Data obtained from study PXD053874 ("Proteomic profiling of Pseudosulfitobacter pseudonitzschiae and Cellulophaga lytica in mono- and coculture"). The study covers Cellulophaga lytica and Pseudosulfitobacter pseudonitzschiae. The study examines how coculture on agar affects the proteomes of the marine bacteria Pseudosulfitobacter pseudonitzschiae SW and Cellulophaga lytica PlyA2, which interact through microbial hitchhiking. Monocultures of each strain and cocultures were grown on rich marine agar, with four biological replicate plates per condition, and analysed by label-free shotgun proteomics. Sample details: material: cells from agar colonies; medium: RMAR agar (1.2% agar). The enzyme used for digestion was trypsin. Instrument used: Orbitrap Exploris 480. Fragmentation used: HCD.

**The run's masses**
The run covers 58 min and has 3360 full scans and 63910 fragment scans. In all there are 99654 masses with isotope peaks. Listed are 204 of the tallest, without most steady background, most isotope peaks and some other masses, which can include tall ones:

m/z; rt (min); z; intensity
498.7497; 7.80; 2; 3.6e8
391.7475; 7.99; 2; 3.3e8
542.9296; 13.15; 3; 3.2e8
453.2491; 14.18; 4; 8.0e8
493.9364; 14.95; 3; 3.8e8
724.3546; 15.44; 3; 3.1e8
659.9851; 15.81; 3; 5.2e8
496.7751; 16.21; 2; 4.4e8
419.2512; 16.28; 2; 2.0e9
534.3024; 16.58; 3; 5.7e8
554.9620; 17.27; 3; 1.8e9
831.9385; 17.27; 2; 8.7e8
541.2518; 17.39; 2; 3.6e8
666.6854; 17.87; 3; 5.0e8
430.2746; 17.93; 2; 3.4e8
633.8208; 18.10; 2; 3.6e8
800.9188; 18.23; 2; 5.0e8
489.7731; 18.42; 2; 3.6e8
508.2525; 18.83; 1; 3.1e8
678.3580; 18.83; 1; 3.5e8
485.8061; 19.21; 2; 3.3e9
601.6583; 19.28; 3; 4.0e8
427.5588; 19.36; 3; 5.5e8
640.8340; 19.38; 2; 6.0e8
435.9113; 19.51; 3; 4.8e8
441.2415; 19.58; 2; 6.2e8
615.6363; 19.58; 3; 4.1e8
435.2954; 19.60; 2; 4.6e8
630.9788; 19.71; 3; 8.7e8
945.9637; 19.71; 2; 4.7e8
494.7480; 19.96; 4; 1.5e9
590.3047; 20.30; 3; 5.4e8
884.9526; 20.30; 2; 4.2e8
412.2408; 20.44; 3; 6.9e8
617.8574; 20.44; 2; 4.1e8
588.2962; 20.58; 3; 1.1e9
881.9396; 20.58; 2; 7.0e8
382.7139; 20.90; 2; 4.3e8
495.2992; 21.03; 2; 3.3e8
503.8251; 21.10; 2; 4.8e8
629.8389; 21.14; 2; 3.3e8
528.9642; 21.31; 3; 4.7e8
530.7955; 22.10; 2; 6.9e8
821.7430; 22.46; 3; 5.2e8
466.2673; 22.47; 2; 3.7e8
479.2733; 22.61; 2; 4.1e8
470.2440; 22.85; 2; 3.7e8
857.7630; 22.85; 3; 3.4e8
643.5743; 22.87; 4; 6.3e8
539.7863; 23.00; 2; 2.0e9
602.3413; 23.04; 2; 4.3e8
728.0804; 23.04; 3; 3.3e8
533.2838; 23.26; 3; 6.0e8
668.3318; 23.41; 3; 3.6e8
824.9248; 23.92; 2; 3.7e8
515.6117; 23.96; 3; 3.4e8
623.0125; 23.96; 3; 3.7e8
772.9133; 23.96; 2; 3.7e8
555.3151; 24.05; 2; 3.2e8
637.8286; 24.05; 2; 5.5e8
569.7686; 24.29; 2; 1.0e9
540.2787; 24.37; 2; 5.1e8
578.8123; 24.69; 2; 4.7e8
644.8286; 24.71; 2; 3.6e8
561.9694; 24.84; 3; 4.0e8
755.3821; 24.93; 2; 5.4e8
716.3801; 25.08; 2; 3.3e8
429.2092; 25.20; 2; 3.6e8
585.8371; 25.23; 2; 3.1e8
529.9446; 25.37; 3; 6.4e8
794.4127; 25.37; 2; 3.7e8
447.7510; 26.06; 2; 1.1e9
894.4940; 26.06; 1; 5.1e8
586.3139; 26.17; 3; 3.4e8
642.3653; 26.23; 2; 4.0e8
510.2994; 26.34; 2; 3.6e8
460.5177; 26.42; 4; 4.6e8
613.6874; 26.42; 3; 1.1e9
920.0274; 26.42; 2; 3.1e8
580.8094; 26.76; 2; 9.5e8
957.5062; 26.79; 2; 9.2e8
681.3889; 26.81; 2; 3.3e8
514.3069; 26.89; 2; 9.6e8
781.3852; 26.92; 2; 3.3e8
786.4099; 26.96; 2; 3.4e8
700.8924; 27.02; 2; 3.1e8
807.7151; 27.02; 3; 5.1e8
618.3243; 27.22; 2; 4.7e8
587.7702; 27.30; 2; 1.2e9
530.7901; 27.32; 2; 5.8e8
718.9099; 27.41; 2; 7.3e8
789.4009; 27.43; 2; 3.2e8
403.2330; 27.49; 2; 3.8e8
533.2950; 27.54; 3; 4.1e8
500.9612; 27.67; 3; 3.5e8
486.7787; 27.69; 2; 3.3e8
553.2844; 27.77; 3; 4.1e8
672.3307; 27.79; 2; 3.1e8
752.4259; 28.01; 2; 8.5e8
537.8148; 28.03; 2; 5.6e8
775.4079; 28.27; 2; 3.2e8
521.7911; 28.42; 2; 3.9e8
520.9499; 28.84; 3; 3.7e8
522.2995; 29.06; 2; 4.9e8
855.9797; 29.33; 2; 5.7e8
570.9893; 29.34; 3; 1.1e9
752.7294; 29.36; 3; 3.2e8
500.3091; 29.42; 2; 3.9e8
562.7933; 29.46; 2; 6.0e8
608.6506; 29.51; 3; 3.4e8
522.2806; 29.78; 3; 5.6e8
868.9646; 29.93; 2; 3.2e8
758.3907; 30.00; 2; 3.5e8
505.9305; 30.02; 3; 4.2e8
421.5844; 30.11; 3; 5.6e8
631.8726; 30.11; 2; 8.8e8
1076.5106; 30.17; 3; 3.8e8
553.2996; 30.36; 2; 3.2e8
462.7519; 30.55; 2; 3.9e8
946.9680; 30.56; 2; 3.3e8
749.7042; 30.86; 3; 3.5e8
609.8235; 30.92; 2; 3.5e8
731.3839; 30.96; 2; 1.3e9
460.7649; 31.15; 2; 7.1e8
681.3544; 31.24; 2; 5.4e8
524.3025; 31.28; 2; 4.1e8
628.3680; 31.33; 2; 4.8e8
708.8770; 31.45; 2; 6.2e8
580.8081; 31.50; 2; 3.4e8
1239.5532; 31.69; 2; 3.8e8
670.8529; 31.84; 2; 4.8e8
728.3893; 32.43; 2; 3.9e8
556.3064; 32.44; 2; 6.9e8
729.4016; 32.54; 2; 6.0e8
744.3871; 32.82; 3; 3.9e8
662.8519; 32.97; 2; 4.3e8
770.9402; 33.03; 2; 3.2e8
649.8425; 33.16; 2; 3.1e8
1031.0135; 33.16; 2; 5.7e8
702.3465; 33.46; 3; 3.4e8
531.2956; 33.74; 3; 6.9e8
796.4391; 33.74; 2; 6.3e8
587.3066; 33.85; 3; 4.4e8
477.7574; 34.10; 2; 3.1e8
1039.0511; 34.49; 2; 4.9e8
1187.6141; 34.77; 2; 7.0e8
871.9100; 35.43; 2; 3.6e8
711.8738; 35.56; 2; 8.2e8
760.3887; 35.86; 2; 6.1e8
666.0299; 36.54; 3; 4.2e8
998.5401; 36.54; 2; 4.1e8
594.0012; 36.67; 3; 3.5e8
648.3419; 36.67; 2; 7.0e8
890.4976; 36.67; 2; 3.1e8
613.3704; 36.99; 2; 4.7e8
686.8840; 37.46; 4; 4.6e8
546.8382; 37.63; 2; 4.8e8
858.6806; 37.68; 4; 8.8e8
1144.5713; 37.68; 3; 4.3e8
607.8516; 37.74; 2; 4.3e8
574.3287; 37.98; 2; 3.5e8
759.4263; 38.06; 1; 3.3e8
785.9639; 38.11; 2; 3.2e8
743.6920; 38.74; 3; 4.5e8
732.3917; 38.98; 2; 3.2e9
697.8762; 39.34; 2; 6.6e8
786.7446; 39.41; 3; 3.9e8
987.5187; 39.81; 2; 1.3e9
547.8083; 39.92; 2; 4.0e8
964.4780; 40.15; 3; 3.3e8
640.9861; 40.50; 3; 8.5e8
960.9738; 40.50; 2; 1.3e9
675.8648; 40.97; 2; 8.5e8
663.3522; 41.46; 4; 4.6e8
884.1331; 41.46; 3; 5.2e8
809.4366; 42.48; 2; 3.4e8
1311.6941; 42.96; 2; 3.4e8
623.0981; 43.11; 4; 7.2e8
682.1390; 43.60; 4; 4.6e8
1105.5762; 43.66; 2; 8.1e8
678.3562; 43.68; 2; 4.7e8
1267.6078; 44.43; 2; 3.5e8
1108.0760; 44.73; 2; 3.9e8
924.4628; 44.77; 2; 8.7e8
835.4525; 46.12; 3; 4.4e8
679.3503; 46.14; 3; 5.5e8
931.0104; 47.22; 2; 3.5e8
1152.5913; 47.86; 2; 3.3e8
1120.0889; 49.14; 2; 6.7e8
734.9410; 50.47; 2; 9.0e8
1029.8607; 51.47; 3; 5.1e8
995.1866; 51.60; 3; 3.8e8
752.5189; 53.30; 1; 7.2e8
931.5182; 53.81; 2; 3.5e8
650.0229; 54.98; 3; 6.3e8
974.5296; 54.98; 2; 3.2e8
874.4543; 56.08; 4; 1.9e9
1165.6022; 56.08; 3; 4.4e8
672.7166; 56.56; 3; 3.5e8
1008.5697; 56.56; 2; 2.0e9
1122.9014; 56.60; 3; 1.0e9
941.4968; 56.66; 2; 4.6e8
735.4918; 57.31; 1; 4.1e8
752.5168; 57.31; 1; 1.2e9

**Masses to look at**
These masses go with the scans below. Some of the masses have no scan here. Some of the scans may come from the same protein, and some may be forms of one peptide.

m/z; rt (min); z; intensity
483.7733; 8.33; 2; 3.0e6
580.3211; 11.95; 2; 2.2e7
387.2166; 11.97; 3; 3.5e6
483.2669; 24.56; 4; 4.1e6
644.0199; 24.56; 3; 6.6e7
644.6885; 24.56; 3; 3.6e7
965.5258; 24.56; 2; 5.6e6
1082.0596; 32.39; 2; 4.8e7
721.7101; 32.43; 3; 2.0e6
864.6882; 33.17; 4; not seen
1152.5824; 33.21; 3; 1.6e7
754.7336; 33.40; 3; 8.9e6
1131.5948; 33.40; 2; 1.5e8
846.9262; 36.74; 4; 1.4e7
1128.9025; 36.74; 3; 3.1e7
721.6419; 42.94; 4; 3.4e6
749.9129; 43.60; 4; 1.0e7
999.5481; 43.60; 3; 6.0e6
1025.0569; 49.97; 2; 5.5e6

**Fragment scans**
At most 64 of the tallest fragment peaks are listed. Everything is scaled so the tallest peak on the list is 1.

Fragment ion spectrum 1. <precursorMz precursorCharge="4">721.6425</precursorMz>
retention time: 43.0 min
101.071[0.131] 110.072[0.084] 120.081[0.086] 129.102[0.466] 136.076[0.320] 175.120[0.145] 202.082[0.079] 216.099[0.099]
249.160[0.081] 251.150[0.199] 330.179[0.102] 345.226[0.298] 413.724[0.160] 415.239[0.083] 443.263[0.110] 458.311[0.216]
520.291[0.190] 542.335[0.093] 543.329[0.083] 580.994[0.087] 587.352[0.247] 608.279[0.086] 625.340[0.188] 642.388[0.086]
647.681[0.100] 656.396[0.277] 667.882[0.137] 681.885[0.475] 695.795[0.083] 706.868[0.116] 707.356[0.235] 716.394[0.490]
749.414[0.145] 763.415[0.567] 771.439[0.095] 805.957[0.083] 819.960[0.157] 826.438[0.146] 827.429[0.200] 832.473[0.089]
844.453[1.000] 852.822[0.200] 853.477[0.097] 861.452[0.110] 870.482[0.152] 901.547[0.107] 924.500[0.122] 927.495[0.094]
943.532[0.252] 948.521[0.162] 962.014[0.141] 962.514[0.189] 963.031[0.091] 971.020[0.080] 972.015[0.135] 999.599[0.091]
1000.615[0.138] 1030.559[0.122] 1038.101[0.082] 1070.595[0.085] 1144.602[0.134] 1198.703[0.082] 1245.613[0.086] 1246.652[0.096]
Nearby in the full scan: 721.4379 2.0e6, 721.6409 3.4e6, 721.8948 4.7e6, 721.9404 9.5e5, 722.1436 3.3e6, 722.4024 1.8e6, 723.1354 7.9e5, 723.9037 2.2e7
Peak labels:
ion	m/z
y1 +R	175.120
y3 +GL	345.226
y4 +I	458.311
y5 +E	587.352
y6 +E	716.394
y7 +Q	844.453
y8 +V	943.532
y9 +S	1030.559
y10 +N	1144.602
b2 +LH	251.150
b5 +ENN	608.279
b6 +V	707.356
b8 +KL	948.521
b11^2+ +PFG	625.340
b12^2+ +L	681.885
b13^2+ +Y	763.415
b14^2+ +I	819.960
b15^2+ +T	870.482
b16^2+ +N	927.495
b17^2+ +S	971.020
b17^3+	647.681
y7-18	826.438
y7-17	827.429
y7-18^2+	413.724
b17-18^2+	962.014
b17-17^2+	962.514
int(NS)	202.082
int(TN)	216.099
int(LPFG)	415.239
Imm-Q	101.071
Imm-H	110.072
Imm-F	120.081
Imm-Y	136.076
Top candidate: LHENNVKLPFGLYITNSVQEEIGLR [99%]
Protein: Cellulase (Celly_0304, F0RHN0)

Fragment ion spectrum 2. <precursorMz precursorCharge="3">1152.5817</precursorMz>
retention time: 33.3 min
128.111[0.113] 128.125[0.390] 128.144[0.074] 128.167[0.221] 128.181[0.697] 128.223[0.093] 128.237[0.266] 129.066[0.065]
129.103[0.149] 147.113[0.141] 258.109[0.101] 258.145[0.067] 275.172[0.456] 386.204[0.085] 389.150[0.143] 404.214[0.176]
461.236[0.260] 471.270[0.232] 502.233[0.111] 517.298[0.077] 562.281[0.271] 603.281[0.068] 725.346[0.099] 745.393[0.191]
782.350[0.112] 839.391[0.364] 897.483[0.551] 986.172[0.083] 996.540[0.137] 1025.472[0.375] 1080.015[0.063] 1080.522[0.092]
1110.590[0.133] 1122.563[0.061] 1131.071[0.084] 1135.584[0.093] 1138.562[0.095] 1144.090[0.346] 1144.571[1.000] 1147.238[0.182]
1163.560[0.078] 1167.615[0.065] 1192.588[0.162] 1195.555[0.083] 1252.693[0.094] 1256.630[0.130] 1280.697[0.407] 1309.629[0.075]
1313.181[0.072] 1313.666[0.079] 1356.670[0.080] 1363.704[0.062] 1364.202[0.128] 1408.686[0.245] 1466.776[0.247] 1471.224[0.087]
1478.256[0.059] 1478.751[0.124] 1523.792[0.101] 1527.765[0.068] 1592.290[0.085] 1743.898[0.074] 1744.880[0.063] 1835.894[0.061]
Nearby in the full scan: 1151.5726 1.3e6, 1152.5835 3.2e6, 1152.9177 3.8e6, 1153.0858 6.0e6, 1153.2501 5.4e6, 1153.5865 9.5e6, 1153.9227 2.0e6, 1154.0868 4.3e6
Peak labels:
ion	m/z
y1 +K	147.113
y2 +Q	275.172
y3 +E	404.214
y4 +I	517.298
y6 +PM	745.393
y10	1163.560
b2 +GA	129.066
b3 +E	258.109
b4 +M	389.150
b5 +I	502.233
b6 +T	603.281
y1-18	129.103
y2-17	258.145
y3-18	386.204
Top candidate: GAEMITQTIKPNVAIVTDVC[+71.0371]HDTTTPMIEQK [90%]
Protein: Cellulase (Celly_0304, F0RHN0)
Likely co-fragmented peptide: NSIRPTLDVNGIWGGYTGEGAK [z=2] - y5 461.236, b4 471.270, y6 562.281, y7 725.346, y9 839.391, b8 897.483, y10 1025.472, b10 1110.590, y11 1138.562, b11 1167.615, b12 1280.697, y14 1408.686, b13 1466.776, b14 1523.792

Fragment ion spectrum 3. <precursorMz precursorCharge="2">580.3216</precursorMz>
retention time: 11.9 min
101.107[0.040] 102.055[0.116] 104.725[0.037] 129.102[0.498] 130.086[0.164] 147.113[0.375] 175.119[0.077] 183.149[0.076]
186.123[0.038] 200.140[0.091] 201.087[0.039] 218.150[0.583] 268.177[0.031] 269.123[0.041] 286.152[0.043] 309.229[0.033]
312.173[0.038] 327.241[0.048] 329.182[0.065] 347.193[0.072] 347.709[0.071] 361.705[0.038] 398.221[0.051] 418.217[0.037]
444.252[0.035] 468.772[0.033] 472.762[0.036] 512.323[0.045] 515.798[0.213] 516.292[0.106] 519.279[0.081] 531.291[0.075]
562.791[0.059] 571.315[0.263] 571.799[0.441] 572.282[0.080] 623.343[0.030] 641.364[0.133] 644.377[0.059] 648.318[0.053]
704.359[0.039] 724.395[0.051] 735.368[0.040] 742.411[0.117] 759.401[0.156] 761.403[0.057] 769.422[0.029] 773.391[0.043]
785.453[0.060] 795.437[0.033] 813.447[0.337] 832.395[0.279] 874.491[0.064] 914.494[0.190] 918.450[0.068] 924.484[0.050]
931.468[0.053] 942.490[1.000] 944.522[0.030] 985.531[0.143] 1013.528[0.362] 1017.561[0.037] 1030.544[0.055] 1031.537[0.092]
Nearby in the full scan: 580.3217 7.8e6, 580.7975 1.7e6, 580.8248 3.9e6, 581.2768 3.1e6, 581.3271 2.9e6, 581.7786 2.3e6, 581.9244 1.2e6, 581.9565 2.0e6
Peak labels:
ion	m/z
y1 +K	147.113
y2 +A	218.150
y3 +E	347.193
y5 +TA	519.279
y6 +E	648.318
y7 +I	761.403
y8 +I	874.491
y9^2+ +R	515.798
b2 +ER	286.152
b4 +II	512.323
b5 +E	641.364
b6 +T	742.411
b7 +A	813.447
b8 +E	942.490
b9 +A	1013.528
y1-18	129.102
y1-17	130.086
y2-18	200.140
y3-18	329.182
b2-17	269.123
b5-18	623.343
b6-18	724.395
b7-18	795.437
b7-18^2+	398.221
b8-18	924.484
a1	102.055
a7	785.453
a8	914.494
a9	985.531
precursor-18^2+	571.315
precursor-17^2+	571.799
int(AE)	201.087
Imm-K	101.107
Top candidate: ERIIETAEAK [99%]
Protein: Cellulase (Celly_0304, F0RHN0)
Likely co-fragmented peptide: ESGKDIIQDR [z=2] - y1 175.119, y4 531.291, y5 644.377, y6 759.401, y8 944.522

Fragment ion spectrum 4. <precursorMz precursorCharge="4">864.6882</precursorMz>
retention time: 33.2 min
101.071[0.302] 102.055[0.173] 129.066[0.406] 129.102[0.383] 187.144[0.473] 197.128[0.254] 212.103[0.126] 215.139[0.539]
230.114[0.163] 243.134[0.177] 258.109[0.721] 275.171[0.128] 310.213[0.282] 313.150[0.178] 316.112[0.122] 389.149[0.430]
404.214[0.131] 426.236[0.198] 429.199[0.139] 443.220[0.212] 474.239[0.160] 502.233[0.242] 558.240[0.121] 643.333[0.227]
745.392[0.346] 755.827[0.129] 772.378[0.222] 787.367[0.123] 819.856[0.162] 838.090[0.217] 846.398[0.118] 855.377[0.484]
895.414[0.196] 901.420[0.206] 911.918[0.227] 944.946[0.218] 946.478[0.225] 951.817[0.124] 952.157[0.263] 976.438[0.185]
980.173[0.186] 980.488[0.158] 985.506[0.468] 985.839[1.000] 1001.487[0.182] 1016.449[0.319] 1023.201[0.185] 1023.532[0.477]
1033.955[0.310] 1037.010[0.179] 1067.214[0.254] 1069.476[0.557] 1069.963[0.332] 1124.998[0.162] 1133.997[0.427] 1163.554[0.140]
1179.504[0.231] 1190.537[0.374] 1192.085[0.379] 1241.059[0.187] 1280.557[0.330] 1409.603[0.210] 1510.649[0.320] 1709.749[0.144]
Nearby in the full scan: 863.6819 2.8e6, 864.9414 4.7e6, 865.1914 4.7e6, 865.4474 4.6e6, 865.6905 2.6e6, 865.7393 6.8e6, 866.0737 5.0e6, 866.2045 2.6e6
Same neutral mass as scan 2, in a different charge state and at about the same time. Recurring here: that scan's b2, b3, b4, b5, y2, y3, y6 and y10.
Peak labels:
ion	m/z
y2 +QK	275.171
y3 +E	404.214
y6 +PMI	745.392
y10	1163.554
y13^2+ +VC[+71.0371]H	787.367
y15^2+ +TD	895.414
y16^2+ +V	944.946
y17^2+ +I	1001.487
y18^2+ +A	1037.010
y21^2+ +PNV	1192.085
y25^3+	951.817
y26^3+ +T	985.506
y27^3+ +I	1023.201
b2 +GA	129.066
b3 +E	258.109
b4 +M	389.149
b5 +I	502.233
b27^3+	980.488
y1-18	129.102
a2	101.071
a3	230.114
a5	474.239
Imm-E	102.055
y25^3+ isotope	952.157
y26^3+ isotope	985.839
y27^3+ isotope	1023.532
Top candidate: GAEMITQTIKPNVAIVTDVC[+71.0371]HDTTTPMIEQK [90%]
Protein: Cellulase (Celly_0304, F0RHN0)

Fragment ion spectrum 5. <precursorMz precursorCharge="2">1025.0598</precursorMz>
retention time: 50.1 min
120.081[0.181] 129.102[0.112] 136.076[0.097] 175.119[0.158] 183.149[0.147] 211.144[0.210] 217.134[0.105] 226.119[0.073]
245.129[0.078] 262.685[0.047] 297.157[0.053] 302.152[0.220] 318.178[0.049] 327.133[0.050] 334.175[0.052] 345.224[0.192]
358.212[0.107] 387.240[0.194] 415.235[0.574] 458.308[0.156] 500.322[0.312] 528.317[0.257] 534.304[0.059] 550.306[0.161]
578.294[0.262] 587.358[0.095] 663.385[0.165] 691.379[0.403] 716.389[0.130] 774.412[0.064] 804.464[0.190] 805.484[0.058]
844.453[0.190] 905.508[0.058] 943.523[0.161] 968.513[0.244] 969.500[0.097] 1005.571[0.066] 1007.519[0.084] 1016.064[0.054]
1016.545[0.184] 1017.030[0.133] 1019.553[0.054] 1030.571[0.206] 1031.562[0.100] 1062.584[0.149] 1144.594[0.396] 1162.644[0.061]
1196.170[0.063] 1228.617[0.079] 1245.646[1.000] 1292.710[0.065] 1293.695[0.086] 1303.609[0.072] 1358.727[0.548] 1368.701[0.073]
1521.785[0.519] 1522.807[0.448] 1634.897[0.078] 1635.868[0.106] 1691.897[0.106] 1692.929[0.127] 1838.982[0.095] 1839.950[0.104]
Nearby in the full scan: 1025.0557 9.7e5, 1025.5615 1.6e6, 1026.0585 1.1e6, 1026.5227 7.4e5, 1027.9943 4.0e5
Compared with scan 1, this peptide measures about 834.44 Da lighter. Recurring here: scan 1's y1, y3, y4, y5, y6, y7, y8 and y10.
Peak labels:
ion	m/z
y1 +R	175.119
y3 +GL	345.224
y4 +I	458.308
y5 +E	587.358
y6 +E	716.389
y7 +Q	844.453
y8 +V	943.523
y10 +NS	1144.594
y11 +T	1245.646
y12 +I	1358.727
y13 +Y	1521.785
y15 +GL	1691.897
y16 +F	1838.982
y17^2+ +P	968.513
b2 +LP	211.144
b3 +F	358.212
b4 +G	415.235
b5 +L	528.317
b6 +Y	691.379
b7 +I	804.464
b8 +T	905.508
b9 +N	1019.553
y11-17	1228.617
a2	183.149
a4	387.240
a5	500.322
a6	663.385
precursor-18^2+	1016.064
precursor-17^2+	1016.545
int(PF-28)	217.134
int(PF)	245.129
int(PFG)	302.152
int(GLY)	334.175
int(PFGLY)	578.294
Imm-F	120.081
Imm-Y	136.076
Top candidate: LPFGLYITNSVQEEIGLR [99%]
Protein: Cellulase (Celly_0304, F0RHN0)

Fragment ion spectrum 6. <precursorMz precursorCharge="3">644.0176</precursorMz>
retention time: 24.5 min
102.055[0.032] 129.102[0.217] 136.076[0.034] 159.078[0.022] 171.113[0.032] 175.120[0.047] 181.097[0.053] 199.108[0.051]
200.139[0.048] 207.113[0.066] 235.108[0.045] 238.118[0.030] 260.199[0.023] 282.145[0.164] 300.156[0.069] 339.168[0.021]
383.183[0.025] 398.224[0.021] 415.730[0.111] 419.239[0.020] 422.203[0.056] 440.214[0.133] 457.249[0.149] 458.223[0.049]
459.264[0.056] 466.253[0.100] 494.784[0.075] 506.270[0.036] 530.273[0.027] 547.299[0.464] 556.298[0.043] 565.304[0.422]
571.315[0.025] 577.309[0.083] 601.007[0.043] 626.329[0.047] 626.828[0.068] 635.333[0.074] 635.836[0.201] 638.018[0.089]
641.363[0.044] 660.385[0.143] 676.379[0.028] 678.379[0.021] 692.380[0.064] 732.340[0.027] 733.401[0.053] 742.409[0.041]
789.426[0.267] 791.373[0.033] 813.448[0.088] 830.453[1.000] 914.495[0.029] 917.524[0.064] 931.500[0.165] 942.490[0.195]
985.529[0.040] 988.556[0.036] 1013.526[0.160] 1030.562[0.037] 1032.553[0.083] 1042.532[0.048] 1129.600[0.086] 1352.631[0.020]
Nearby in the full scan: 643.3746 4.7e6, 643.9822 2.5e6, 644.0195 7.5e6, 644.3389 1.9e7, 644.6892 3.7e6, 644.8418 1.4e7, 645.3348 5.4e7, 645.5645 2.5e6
Against scan 3, this peptide measures about 770.40 Da heavier. Shared peaks include scan 3's b5, b6, b7, b8 and b9. Shifted by that mass: scan 3's y1 to 917.524 (y7 here), y2 to 988.556 (y8 here).
Peak labels:
ion	m/z
y1 +R	175.120
y4 +PFQ	547.299
y5 +I	660.385
y6 +E	789.426
y7 +K	917.524
y7^2+	459.264
y8 +A	988.556
y8^2+	494.784
y15^3+	601.007
b5	641.363
b6 +T	742.409
b7 +A	813.448
b8 +E	942.490
b9 +A	1013.526
b10^2+ +K	571.315
b11^2+ +E	635.836
b12^2+ +I	692.380
y4-17	530.273
b7-18^2+	398.224
b11-18^2+	626.828
a1	102.055
a8	914.495
a9	985.529
precursor-18^3+	638.018
Top candidate: ERIIETAEAKEIPFQR [99%]
Protein: Cellulase (Celly_0304, F0RHN0)
Likely co-fragmented peptide: GTPTTPGVASPFR [z=2] - b2 159.078, y3 419.239, b5 458.223, y4 506.270, y5 577.309, y6 676.379, y7 733.401, y8 830.453, y9 931.500, y10 1032.553, y11 1129.600

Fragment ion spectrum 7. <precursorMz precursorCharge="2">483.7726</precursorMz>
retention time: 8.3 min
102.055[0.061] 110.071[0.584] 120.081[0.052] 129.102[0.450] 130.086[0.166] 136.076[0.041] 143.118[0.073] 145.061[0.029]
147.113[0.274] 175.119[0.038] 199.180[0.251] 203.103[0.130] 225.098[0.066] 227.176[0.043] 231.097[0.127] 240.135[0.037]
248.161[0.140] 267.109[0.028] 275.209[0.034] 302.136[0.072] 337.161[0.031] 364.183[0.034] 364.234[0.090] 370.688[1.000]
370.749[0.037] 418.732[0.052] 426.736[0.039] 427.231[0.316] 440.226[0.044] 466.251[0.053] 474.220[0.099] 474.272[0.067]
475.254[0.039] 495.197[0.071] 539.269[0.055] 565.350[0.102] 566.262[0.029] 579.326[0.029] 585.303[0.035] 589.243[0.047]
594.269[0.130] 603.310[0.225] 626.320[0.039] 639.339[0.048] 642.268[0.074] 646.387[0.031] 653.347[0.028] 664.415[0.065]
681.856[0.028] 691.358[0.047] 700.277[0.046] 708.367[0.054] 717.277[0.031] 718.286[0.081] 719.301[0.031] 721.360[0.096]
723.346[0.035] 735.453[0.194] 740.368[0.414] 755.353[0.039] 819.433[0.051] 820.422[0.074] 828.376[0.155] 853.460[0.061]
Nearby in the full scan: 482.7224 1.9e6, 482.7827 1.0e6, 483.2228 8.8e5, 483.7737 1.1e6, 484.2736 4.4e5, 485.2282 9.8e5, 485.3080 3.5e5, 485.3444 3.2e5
Peak labels:
ion	m/z
y1 +K	147.113
y4 +NNV	474.272
y5 +E	603.310
y6 +H	740.368
y6^2+	370.688
y7 +L	853.460
y7^2+	427.231
b2 +LL	227.176
b3 +H	364.234
b6 +ENN	721.360
y1-18	129.102
y1-17	130.086
y5-18	585.303
y6-17	723.346
a2	199.180
precursor-17^2+	475.254
int(HE)	267.109
int(HENN)	495.197
Imm-E	102.055
Imm-H	110.071
Top candidate: LLHENNVK [99%]
Protein: Cellulase (Celly_0304, F0RHN0)

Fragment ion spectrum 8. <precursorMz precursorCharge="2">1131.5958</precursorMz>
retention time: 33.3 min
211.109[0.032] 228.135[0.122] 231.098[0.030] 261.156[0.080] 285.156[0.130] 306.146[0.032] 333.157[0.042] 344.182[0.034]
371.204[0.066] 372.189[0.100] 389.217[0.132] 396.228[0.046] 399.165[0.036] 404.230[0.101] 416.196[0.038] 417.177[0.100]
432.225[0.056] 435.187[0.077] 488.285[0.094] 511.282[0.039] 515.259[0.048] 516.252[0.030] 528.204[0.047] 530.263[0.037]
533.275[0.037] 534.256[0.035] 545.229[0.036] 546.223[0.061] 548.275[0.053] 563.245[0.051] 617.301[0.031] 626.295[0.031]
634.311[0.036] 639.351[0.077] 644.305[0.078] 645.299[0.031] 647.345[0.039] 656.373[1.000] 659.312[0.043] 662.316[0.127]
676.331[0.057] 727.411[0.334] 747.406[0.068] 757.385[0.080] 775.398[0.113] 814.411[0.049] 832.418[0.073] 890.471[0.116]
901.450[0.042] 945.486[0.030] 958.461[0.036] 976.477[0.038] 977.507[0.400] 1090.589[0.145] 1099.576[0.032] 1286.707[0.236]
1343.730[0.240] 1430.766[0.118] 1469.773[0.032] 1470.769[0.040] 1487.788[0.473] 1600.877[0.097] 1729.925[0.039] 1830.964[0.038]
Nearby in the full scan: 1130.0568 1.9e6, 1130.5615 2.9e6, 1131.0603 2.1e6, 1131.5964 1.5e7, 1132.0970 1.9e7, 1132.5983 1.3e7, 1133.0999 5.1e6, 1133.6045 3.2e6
Peak labels:
ion	m/z
y2 +NK	261.156
y3 +Q	389.217
y4 +V	488.285
y6 +PA	656.373
y7 +A	727.411
y8 +Y	890.471
y9 +S	977.507
y10 +I	1090.589
y12 +PV	1286.707
y13 +G	1343.730
y14 +S	1430.766
y15 +G	1487.788
y16 +I	1600.877
y17 +E	1729.925
y18 +T	1830.964
b2 +VQ	228.135
b3 +G	285.156
b4 +F	432.225
b5 +T	533.275
b6 +E	662.316
b7 +I	775.398
b8 +G	832.418
b10 +SG	976.477
y3-18	371.204
y3-17	372.189
y6-17	639.351
y15-18	1469.773
y15-17	1470.769
b2-17	211.109
b5-18	515.259
b5-17	516.252
b6-18	644.305
b7-18	757.385
b8-18	814.411
b9-18	901.450
b10-18	958.461
a4	404.230
a7	747.406
int(TE)	231.098
int(GFT)	306.146
int(QGF)	333.157
int(TEI)	344.182
int(PAVQ)	396.228
int(GFTE)	435.187
Top candidate: VQGFTEIGSGPVISYAPAVQNK [99%]
Protein: Cellulase (Celly_0304, F0RHN0)

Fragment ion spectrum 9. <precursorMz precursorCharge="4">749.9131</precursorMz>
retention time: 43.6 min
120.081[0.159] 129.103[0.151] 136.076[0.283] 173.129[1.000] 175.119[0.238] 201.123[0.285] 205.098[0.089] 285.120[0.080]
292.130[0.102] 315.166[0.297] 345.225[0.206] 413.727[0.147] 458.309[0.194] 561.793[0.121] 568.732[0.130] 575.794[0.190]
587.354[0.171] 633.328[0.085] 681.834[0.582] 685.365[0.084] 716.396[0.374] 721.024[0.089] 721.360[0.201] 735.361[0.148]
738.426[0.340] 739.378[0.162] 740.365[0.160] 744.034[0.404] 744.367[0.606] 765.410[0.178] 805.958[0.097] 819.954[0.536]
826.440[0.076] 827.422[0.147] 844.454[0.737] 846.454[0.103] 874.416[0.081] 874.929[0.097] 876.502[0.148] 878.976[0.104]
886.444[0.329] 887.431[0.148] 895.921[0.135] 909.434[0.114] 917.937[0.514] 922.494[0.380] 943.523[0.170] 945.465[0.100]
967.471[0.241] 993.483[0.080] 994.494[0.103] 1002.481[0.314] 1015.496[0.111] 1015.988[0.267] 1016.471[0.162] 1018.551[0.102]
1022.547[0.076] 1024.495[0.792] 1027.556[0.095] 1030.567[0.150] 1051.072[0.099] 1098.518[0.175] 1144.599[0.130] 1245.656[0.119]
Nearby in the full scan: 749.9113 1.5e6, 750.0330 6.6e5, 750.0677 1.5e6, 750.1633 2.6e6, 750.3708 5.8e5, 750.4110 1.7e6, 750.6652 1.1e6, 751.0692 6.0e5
Relative to scan 1, this peptide measures about 113.08 Da heavier. Shared peaks include that scan's y3, y4, y5, y6, y7, y8, y9 and y10. Moved by the same mass, divided by the ion's charge: scan 1's b5 to 721.360 (b6 here), b12^2+ to 738.426 (b13^2+ here), b13^2+ to 819.954 (b14^2+ here), b14^2+ to 876.502 (b15^2+ here), b17^2+ to 1027.556 (b18^2+ here).
Peak labels:
ion	m/z
y1 +R	175.119
y3 +GL	345.225
y4 +I	458.309
y5 +E	587.354
y6 +E	716.396
y7 +Q	844.454
y8 +V	943.523
y9 +S	1030.567
y10 +N	1144.599
y11 +T	1245.656
y15^2+	846.454
b6	721.360
b13^2+	738.426
b14^2+ +Y	819.954
b15^2+ +I	876.502
b18^2+ +TNS	1027.556
y7-18	826.440
y7-17	827.422
y7-18^2+	413.727
b18-18^2+	1018.551
int(SVQ)	315.166
Imm-F	120.081
Imm-Y	136.076
Top candidate: LLHENNVKLPFGLYITNSVQEEIGLR [99%]
Protein: Cellulase (Celly_0304, F0RHN0)

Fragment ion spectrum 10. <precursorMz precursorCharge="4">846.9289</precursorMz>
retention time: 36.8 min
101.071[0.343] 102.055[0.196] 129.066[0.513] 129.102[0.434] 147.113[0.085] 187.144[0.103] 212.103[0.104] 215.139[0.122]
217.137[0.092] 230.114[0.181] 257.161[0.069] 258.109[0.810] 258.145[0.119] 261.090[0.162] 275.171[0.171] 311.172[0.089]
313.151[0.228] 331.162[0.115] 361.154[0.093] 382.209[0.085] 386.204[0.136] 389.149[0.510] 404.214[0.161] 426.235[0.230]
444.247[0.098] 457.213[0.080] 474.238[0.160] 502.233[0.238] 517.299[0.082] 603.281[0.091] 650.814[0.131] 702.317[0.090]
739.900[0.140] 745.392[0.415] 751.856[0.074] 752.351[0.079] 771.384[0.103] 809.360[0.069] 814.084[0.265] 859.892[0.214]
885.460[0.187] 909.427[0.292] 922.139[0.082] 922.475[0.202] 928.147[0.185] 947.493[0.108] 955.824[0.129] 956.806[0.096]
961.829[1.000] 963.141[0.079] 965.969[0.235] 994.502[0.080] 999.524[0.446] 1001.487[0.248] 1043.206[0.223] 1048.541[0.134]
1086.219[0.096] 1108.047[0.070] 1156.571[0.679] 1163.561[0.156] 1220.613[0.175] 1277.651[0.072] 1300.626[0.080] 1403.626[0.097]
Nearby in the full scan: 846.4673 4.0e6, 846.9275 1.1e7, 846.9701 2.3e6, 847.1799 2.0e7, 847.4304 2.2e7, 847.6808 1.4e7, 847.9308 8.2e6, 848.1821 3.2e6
Compared with scan 2, the neutral mass is about 71.04 Da lighter. Shared peaks include that scan's b5, b6, y1, y2, y3, y4, y6 and y10.
Peak labels:
ion	m/z
y1 +K	147.113
y2 +Q	275.171
y3 +E	404.214
y4 +I	517.299
y6 +PM	745.392
y8 +TT	947.493
y9 +T	1048.541
y10 +D	1163.561
y11 +H	1300.626
y11^2+	650.814
y12 +C	1403.626
y12^2+	702.317
y13^2+ +V	751.856
y14^2+ +D	809.360
y15^2+ +T	859.892
y16^2+ +V	909.427
y17^2+ +I	965.969
y18^2+ +A	1001.487
y20^2+ +NV	1108.047
y21^2+ +P	1156.571
y21^3+	771.384
y22^2+ +K	1220.613
y22^3+	814.084
y24^3+ +TI	885.460
y25^3+ +Q	928.147
y26^3+ +T	961.829
y27^3+ +I	999.524
y28^3+ +M	1043.206
y29^3+ +E	1086.219
b2 +GA	129.066
b3 +E	258.109
b4 +M	389.149
b5 +I	502.233
b6 +T	603.281
b27^3+	956.806
b28^3+ +I	994.502
y1-18	129.102
y2-18	257.161
y2-17	258.145
y3-18	386.204
a2	101.071
a3	230.114
a4	361.154
a5	474.238
int(IT-28)	187.144
int(PN)	212.103
int(IT)	215.139
int(EM)	261.090
int(PNV)	311.172
int(TQT-18)	313.151
int(TQT)	331.162
int(PNVA)	382.209
int(ITQT)	444.247
Imm-E	102.055
Top candidate: GAEMITQTIKPNVAIVTDVCHDTTTPMIEQK [90%]
Protein: Cellulase (Celly_0304, F0RHN0)

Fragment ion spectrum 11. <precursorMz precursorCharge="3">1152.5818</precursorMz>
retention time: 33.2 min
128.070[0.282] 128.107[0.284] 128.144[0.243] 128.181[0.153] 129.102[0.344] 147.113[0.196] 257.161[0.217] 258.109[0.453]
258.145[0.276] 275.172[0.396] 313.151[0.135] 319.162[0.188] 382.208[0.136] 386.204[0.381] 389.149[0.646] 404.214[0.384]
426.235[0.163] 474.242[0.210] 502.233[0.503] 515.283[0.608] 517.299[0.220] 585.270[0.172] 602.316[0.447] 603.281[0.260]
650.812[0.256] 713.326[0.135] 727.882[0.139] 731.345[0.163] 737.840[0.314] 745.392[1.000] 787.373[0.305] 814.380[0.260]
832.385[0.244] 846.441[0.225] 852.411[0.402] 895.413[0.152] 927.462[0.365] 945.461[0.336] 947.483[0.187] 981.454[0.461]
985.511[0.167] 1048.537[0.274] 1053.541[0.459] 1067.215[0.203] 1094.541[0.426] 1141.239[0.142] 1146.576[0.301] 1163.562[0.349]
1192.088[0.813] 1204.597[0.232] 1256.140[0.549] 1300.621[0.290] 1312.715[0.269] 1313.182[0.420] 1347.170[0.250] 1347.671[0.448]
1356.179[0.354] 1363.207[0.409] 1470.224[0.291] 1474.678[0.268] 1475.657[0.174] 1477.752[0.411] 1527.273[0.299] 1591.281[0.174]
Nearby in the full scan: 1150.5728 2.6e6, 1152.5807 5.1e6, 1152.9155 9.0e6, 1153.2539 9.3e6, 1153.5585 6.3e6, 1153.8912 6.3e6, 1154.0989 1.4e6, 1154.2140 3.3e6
Same neutral mass as scan 4, in a different charge state and at about the same time. The peaks in common include scan 4's b5, y2, y3, y6, y10, y13^2+, y15^2+ and y21^2+.
Peak labels:
ion	m/z
y1 +K	147.113
y2 +Q	275.172
y3 +E	404.214
y4 +I	517.299
y6 +PM	745.392
y7 +T	846.441
y8 +T	947.483
y8^2+	474.242
y9 +T	1048.537
y10 +D	1163.562
y11 +H	1300.621
y11^2+	650.812
y12 +C[+71.0371]	1474.678
y12^2+	737.840
y13^2+ +V	787.373
y15^2+ +TD	895.413
y21^2+	1192.088
y22^2+ +K	1256.140
y24^2+ +TI	1363.207
y26^2+ +TQ	1477.752
b3 +GAE	258.109
b4 +M	389.149
b5 +I	502.233
b6 +T	603.281
b7 +Q	731.345
b8 +T	832.385
b9 +I	945.461
b14^2+	727.882
b22^2+	1204.597
b25^2+ +TTT	1356.179
b27^2+ +PM	1470.224
b29^2+ +IE	1591.281
y1-18	129.102
y2-18	257.161
y2-17	258.145
y3-18	386.204
b6-18	585.270
b7-18	713.326
b8-18	814.380
b9-18	927.462
b25-18^2+	1347.170
b25-17^2+	1347.671
precursor-18^3+	1146.576
int(PNVA)	382.208
Top candidate: GAEMITQTIKPNVAIVTDVC[+71.0371]HDTTTPMIEQK [90%]
Protein: Cellulase (Celly_0304, F0RHN0)
Likely co-fragmented peptide: ELGLKDINEGTSTGSNNFSNGDIIESYSPVDGK [z=3] - y3 319.162, y5 515.283, y6 602.316, y8 852.411, y9 981.454, y10 1094.541

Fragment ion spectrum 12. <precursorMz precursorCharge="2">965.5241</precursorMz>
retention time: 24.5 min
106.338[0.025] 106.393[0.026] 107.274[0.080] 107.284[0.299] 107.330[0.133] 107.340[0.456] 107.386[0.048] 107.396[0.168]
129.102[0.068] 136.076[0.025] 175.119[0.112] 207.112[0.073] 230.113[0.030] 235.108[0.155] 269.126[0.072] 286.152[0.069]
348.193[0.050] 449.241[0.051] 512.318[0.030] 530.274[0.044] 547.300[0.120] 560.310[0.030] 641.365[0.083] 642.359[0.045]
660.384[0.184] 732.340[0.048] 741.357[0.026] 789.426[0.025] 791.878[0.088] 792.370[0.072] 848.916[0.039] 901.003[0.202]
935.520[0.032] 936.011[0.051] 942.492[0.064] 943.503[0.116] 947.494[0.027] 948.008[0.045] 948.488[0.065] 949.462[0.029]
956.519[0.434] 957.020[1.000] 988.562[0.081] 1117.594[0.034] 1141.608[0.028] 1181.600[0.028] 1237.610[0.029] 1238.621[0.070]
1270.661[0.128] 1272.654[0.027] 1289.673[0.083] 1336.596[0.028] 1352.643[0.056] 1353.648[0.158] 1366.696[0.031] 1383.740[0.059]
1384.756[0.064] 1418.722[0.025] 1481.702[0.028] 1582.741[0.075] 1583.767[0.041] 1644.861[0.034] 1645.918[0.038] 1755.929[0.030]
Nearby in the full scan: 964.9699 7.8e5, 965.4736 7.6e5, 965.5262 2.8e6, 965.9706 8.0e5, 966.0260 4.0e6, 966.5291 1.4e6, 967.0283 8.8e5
Same neutral mass as scan 6, in a different charge state and at about the same time. Shared peaks include scan 6's b5, b8, y1, y4, y5, y6 and y8.
Peak labels:
ion	m/z
y1 +R	175.119
y4 +PFQ	547.300
y5 +I	660.384
y6 +E	789.426
y8 +AK	988.562
y9 +E	1117.594
y11 +TA	1289.673
y12 +E	1418.722
y15^2+ +RII	901.003
b2 +ER	286.152
b4 +II	512.318
b5 +E	641.365
b8 +TAE	942.492
b10 +AK	1141.608
b11 +E	1270.661
b12 +I	1383.740
b15 +PFQ	1755.929
y4-17	530.274
y11-17	1272.654
b2-17	269.126
precursor-18^2+	956.519
precursor-17^2+	957.020
Top candidate: ERIIETAEAKEIPFQR [99%]
Protein: Cellulase (Celly_0304, F0RHN0)

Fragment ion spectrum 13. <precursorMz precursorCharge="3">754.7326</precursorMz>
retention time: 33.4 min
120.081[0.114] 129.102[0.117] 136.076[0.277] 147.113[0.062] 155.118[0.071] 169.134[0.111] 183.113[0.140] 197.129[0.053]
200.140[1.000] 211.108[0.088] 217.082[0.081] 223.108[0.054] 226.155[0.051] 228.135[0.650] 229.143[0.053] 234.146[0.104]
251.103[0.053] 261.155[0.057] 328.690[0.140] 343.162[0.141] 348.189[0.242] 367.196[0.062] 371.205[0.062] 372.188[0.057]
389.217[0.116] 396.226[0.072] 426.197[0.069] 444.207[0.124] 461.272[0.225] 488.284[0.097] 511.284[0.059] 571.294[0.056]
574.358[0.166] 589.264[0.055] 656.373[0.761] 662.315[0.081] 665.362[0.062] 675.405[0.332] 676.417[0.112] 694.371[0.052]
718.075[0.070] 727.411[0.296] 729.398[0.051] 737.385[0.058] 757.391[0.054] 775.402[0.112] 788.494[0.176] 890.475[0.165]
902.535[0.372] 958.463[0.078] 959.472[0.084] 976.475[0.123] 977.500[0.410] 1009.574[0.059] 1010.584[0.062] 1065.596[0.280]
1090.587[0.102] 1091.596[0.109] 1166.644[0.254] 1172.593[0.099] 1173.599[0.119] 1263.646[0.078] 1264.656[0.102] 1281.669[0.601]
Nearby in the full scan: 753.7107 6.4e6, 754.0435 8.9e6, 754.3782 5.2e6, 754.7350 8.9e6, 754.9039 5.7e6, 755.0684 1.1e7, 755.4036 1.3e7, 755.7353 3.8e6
The same neutral mass as scan 8, at another charge and at about the same time. The peaks in common include scan 8's y2, y3, y4, y6, y7, y8, y9 and y10.
Peak labels:
ion	m/z
y1 +K	147.113
y2 +N	261.155
y3 +Q	389.217
y4 +V	488.284
y6 +PA	656.373
y6^2+	328.690
y7 +A	727.411
y8 +Y	890.475
y9 +S	977.500
y10 +I	1090.587
b2 +VQ	228.135
b6	662.315
b7 +I	775.402
b10 +GSG	976.475
b12 +PV	1172.593
y1-18	129.102
y3-18	371.205
y3-17	372.188
b2-17	211.108
b7-18	757.391
b10-18	958.463
a2	200.140
int(PV-28)	169.134
int(PV)	197.129
int(SY-28)	223.108
int(SY)	251.103
int(PAVQ)	396.226
Imm-F	120.081
Imm-Y	136.076
b10-18 isotope	959.472
y10 isotope	1091.596
b12 isotope	1173.599
Top candidate: VQGFTEIGSGPVISYAPAVQNK [99%]
Protein: Cellulase (Celly_0304, F0RHN0)
Likely co-fragmented peptide: NLDTYNLTLLNSK [z=2] - y2 234.146, b3 343.162, y3 348.189, b4 444.207, y4 461.272, y5 574.358, y6 675.405, y7 788.494, y8 902.535, y9 1065.596, y10 1166.644, y11 1281.669

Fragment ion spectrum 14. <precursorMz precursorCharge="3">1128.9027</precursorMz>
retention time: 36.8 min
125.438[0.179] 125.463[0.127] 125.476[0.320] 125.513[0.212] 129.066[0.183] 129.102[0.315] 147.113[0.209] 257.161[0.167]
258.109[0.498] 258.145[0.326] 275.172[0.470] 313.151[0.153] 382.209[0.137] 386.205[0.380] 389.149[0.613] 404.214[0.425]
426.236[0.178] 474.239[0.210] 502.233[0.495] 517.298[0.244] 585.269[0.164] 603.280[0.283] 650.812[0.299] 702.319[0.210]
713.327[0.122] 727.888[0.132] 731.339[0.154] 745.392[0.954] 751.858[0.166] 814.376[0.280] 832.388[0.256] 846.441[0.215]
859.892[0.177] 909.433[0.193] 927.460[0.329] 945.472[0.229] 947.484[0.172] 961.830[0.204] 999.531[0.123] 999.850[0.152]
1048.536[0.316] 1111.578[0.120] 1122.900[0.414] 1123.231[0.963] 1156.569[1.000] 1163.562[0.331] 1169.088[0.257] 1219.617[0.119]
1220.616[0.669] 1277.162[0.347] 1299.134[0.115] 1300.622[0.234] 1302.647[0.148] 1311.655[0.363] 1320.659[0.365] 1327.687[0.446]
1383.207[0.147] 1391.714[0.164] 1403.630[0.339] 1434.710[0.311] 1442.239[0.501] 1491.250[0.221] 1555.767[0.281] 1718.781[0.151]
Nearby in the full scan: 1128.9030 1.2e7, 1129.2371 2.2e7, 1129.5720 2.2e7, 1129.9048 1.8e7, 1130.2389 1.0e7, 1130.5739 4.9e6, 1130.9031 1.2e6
The same neutral mass as scan 10, at another charge and at about the same time. Shared peaks include scan 10's y11^2+, y12, y12^2+, y13^2+, y15^2+, y16^2+, y21^2+ and y22^2+.
Peak labels:
ion	m/z
y1 +K	147.113
y2 +Q	275.172
y3 +E	404.214
y4 +I	517.298
y6 +PM	745.392
y7 +T	846.441
y8 +T	947.484
y9 +T	1048.536
y10 +D	1163.562
y11 +H	1300.622
y11^2+	650.812
y12 +C	1403.630
y12^2+	702.319
y13^2+ +V	751.858
y15 +TD	1718.781
y15^2+	859.892
y16^2+ +V	909.433
y21^2+	1156.569
y22^2+ +K	1220.616
y23^2+ +I	1277.162
y24^2+ +T	1327.687
y25^2+ +Q	1391.714
y26^2+ +T	1442.239
b2 +GA	129.066
b3 +E	258.109
b4 +M	389.149
b5 +I	502.233
b6 +T	603.280
b7 +Q	731.339
b8 +T	832.388
b9 +I	945.472
b14^2+	727.888
b21^2+	1111.578
b22^2+ +D	1169.088
b23^2+ +T	1219.617
b25^2+ +TT	1320.659
b27^2+ +PM	1434.710
b28^2+ +I	1491.250
b29^2+ +E	1555.767
y1-18	129.102
y2-18	257.161
y2-17	258.145
y3-18	386.205
y25-17^2+	1383.207
b6-18	585.269
b7-18	713.327
b8-18	814.376
b9-18	927.460
b25-18^2+	1311.655
a5	474.239
precursor-18^3+	1122.900
precursor-17^3+	1123.231
int(PNVA)	382.209
Top candidate: GAEMITQTIKPNVAIVTDVCHDTTTPMIEQK [90%]
Protein: Cellulase (Celly_0304, F0RHN0)

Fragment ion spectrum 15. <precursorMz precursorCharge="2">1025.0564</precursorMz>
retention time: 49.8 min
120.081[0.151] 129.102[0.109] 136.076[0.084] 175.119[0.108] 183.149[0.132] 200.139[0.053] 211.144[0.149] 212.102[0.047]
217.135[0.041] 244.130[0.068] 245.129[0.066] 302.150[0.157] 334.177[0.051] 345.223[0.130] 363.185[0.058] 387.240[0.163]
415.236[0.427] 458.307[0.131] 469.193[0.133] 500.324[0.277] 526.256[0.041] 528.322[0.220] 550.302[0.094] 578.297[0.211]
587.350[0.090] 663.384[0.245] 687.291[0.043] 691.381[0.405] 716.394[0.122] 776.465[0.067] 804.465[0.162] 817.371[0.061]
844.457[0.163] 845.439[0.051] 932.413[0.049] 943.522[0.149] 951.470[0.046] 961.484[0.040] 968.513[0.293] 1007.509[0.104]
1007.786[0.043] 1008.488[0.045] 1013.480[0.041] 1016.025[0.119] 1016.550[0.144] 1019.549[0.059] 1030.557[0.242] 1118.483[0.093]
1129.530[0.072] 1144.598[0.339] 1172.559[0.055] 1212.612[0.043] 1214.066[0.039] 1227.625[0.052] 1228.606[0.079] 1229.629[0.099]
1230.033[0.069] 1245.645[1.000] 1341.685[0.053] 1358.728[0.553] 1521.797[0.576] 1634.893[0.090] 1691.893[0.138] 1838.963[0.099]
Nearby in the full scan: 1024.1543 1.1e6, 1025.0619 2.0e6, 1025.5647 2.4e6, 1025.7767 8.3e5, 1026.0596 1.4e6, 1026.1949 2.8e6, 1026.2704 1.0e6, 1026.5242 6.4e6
Same precursor as scan 5 and at about the same time. The peaks in common include scan 5's y8, y10, y11, y12, y13, y15, y16 and y17^2+.
Peak labels:
ion	m/z
y1 +R	175.119
y3 +GL	345.223
y4 +I	458.307
y5 +E	587.350
y6 +E	716.394
y7 +Q	844.457
y8 +V	943.522
y9 +S	1030.557
y10 +N	1144.598
y11 +T	1245.645
y12 +I	1358.728
y13 +Y	1521.797
y14 +L	1634.893
y15 +G	1691.893
y16 +F	1838.963
y17^2+ +P	968.513
b2 +LP	211.144
b4 +FG	415.236
b5 +L	528.322
b6 +Y	691.381
b7 +I	804.465
b9 +TN	1019.549
y11-18	1227.625
y11-17	1228.606
y12-17	1341.685
a2	183.149
a4	387.240
a5	500.324
a6	663.384
precursor-17^2+	1016.550
int(PF-28)	217.135
int(PF)	245.129
int(PFG)	302.150
int(GLY)	334.177
int(PFGLY)	578.297
Imm-F	120.081
Imm-Y	136.076
Top candidate: LPFGLYITNSVQEEIGLR [99%]
Protein: Cellulase (Celly_0304, F0RHN0)

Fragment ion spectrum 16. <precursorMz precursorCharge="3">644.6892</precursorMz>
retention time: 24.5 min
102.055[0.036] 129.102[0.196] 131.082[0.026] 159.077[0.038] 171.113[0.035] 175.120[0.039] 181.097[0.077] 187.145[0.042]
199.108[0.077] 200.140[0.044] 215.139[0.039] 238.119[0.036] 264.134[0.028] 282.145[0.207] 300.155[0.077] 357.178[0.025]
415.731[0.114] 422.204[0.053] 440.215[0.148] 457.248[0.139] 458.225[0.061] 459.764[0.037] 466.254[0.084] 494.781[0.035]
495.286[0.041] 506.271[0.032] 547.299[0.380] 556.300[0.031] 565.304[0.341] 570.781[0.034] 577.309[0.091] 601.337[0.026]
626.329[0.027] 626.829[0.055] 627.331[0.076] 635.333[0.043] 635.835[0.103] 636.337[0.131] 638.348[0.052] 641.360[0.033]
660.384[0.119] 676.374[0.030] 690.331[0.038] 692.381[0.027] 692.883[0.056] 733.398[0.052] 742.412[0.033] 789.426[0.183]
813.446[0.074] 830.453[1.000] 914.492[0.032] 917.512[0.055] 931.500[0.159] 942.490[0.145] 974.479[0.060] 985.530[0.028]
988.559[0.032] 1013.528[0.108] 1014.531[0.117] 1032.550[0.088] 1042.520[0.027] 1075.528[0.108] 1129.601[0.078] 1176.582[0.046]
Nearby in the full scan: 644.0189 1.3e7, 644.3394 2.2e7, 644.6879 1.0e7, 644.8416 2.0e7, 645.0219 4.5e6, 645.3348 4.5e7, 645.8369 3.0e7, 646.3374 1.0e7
Peak labels:
ion	m/z
y1 +R	175.120
y4 +PFQ	547.299
y5 +I	660.384
y6 +E	789.426
y7 +K	917.512
y8 +A	988.559
y8^2+	494.781
b5	641.360
b6 +T	742.412
b7 +A	813.446
b8 +E	942.490
b9 +A	1013.528
b11^2+ +KE	635.835
b12^2+ +I	692.381
y11-18^2+	636.337
b11-18^2+	626.829
a1	102.055
a8	914.492
a9	985.530
precursor-17^3+	638.348
int(EAKE)	458.225
y8^2+ isotope	495.286
b11-18^2+ isotope	627.331
b12^2+ isotope	692.883
b9 isotope	1014.531
Top candidate: ERIIETAEAKEIPFQR isolated at M+2 [99%]
Protein: Cellulase (Celly_0304, F0RHN0)

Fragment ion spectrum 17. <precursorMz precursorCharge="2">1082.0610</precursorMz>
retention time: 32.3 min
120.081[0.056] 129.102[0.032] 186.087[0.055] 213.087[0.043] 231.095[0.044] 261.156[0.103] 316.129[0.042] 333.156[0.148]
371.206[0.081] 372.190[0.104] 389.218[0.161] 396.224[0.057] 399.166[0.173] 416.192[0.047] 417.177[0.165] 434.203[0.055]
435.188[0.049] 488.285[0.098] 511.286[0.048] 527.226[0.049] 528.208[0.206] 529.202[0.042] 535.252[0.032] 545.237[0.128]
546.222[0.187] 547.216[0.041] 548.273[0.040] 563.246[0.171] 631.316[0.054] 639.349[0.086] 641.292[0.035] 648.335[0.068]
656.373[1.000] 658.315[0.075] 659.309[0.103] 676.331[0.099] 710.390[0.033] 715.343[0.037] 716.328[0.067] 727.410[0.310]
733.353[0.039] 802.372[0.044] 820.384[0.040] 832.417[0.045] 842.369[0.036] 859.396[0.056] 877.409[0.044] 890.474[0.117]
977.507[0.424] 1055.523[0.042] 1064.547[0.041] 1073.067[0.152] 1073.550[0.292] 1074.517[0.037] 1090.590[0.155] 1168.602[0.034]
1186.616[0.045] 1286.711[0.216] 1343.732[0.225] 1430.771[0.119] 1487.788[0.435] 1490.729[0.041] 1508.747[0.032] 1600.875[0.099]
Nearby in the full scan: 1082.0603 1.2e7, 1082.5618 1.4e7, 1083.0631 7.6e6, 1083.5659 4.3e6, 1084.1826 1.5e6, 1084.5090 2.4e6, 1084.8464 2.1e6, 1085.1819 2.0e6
Relative to scan 13, this peptide measures about 99.07 Da lighter. The peaks in common include scan 13's y2, y3, y4, y6, y7, y8, y9 and y10. Shifted by that mass: that scan's b6 to 563.246 (b5 here), b7 to 676.331 (b6 here), b10 to 877.409 (b9 here).
Peak labels:
ion	m/z
y2 +NK	261.156
y3 +Q	389.218
y4 +V	488.285
y6 +PA	656.373
y7 +A	727.410
y8 +Y	890.474
y9 +S	977.507
y10 +I	1090.590
y12 +PV	1286.711
y13 +G	1343.732
y14 +S	1430.771
y15 +G	1487.788
y16 +I	1600.875
b2 +QG	186.087
b3 +F	333.156
b4 +T	434.203
b5 +E	563.246
b6 +I	676.331
b7 +G	733.353
b8 +S	820.384
b9 +G	877.409
b12 +PVI	1186.616
y1-18	129.102
y3-18	371.206
y3-17	372.190
y6-17	639.349
y7-17	710.390
b3-17	316.129
b4-18	416.192
b4-17	417.177
b5-18	545.237
b5-17	546.222
b6-18	658.315
b6-17	659.309
b7-18	715.343
b7-17	716.328
b8-18	802.372
b9-18	859.396
b11-18	1055.523
b12-18	1168.602
b15-17	1490.729
a5	535.252
a6	648.335
precursor-17^2+	1073.550
int(PAVQ)	396.224
int(GFTE)	435.188
Imm-F	120.081
Top candidate: QGFTEIGSGPVISYAPAVQNK [99%]
Protein: Cellulase (Celly_0304, F0RHN0)

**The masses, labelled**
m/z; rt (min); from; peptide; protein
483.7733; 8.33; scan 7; LLHENNVK; Cellulase (F0RHN0)
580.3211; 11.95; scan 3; ERIIETAEAK; Cellulase (F0RHN0)
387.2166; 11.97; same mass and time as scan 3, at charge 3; ERIIETAEAK; Cellulase (F0RHN0)
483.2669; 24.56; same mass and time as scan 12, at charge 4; ERIIETAEAKEIPFQR; Cellulase (F0RHN0)
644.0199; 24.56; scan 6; ERIIETAEAKEIPFQR; Cellulase (F0RHN0)
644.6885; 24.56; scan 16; ERIIETAEAKEIPFQR isolated at M+2; Cellulase (F0RHN0)
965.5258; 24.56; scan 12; ERIIETAEAKEIPFQR; Cellulase (F0RHN0)
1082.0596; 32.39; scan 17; QGFTEIGSGPVISYAPAVQNK; Cellulase (F0RHN0)
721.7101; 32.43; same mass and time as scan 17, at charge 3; QGFTEIGSGPVISYAPAVQNK; Cellulase (F0RHN0)
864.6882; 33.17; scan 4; GAEMITQTIKPNVAIVTDVC[+71.0371]HDTTTPMIEQK; Cellulase (F0RHN0)
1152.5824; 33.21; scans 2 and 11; GAEMITQTIKPNVAIVTDVC[+71.0371]HDTTTPMIEQK; Cellulase (F0RHN0)
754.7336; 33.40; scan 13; VQGFTEIGSGPVISYAPAVQNK; Cellulase (F0RHN0)
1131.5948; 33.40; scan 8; VQGFTEIGSGPVISYAPAVQNK; Cellulase (F0RHN0)
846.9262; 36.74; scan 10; GAEMITQTIKPNVAIVTDVCHDTTTPMIEQK; Cellulase (F0RHN0)
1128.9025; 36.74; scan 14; GAEMITQTIKPNVAIVTDVCHDTTTPMIEQK; Cellulase (F0RHN0)
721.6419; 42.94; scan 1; LHENNVKLPFGLYITNSVQEEIGLR; Cellulase (F0RHN0)
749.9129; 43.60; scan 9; LLHENNVKLPFGLYITNSVQEEIGLR; Cellulase (F0RHN0)
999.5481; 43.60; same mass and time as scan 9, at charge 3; LLHENNVKLPFGLYITNSVQEEIGLR; Cellulase (F0RHN0)
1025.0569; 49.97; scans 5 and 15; LPFGLYITNSVQEEIGLR; Cellulase (F0RHN0)

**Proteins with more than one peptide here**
- Scans 1, 2, 3, 4, 5, 6, 7, 8, 9, 10, 11, 12, 13, 14, 15, 16 and 17: 9 peptides of Cellulase (Celly_0304, F0RHN0). These scans cover residues 197-275 and 278-293 of its 362 residues.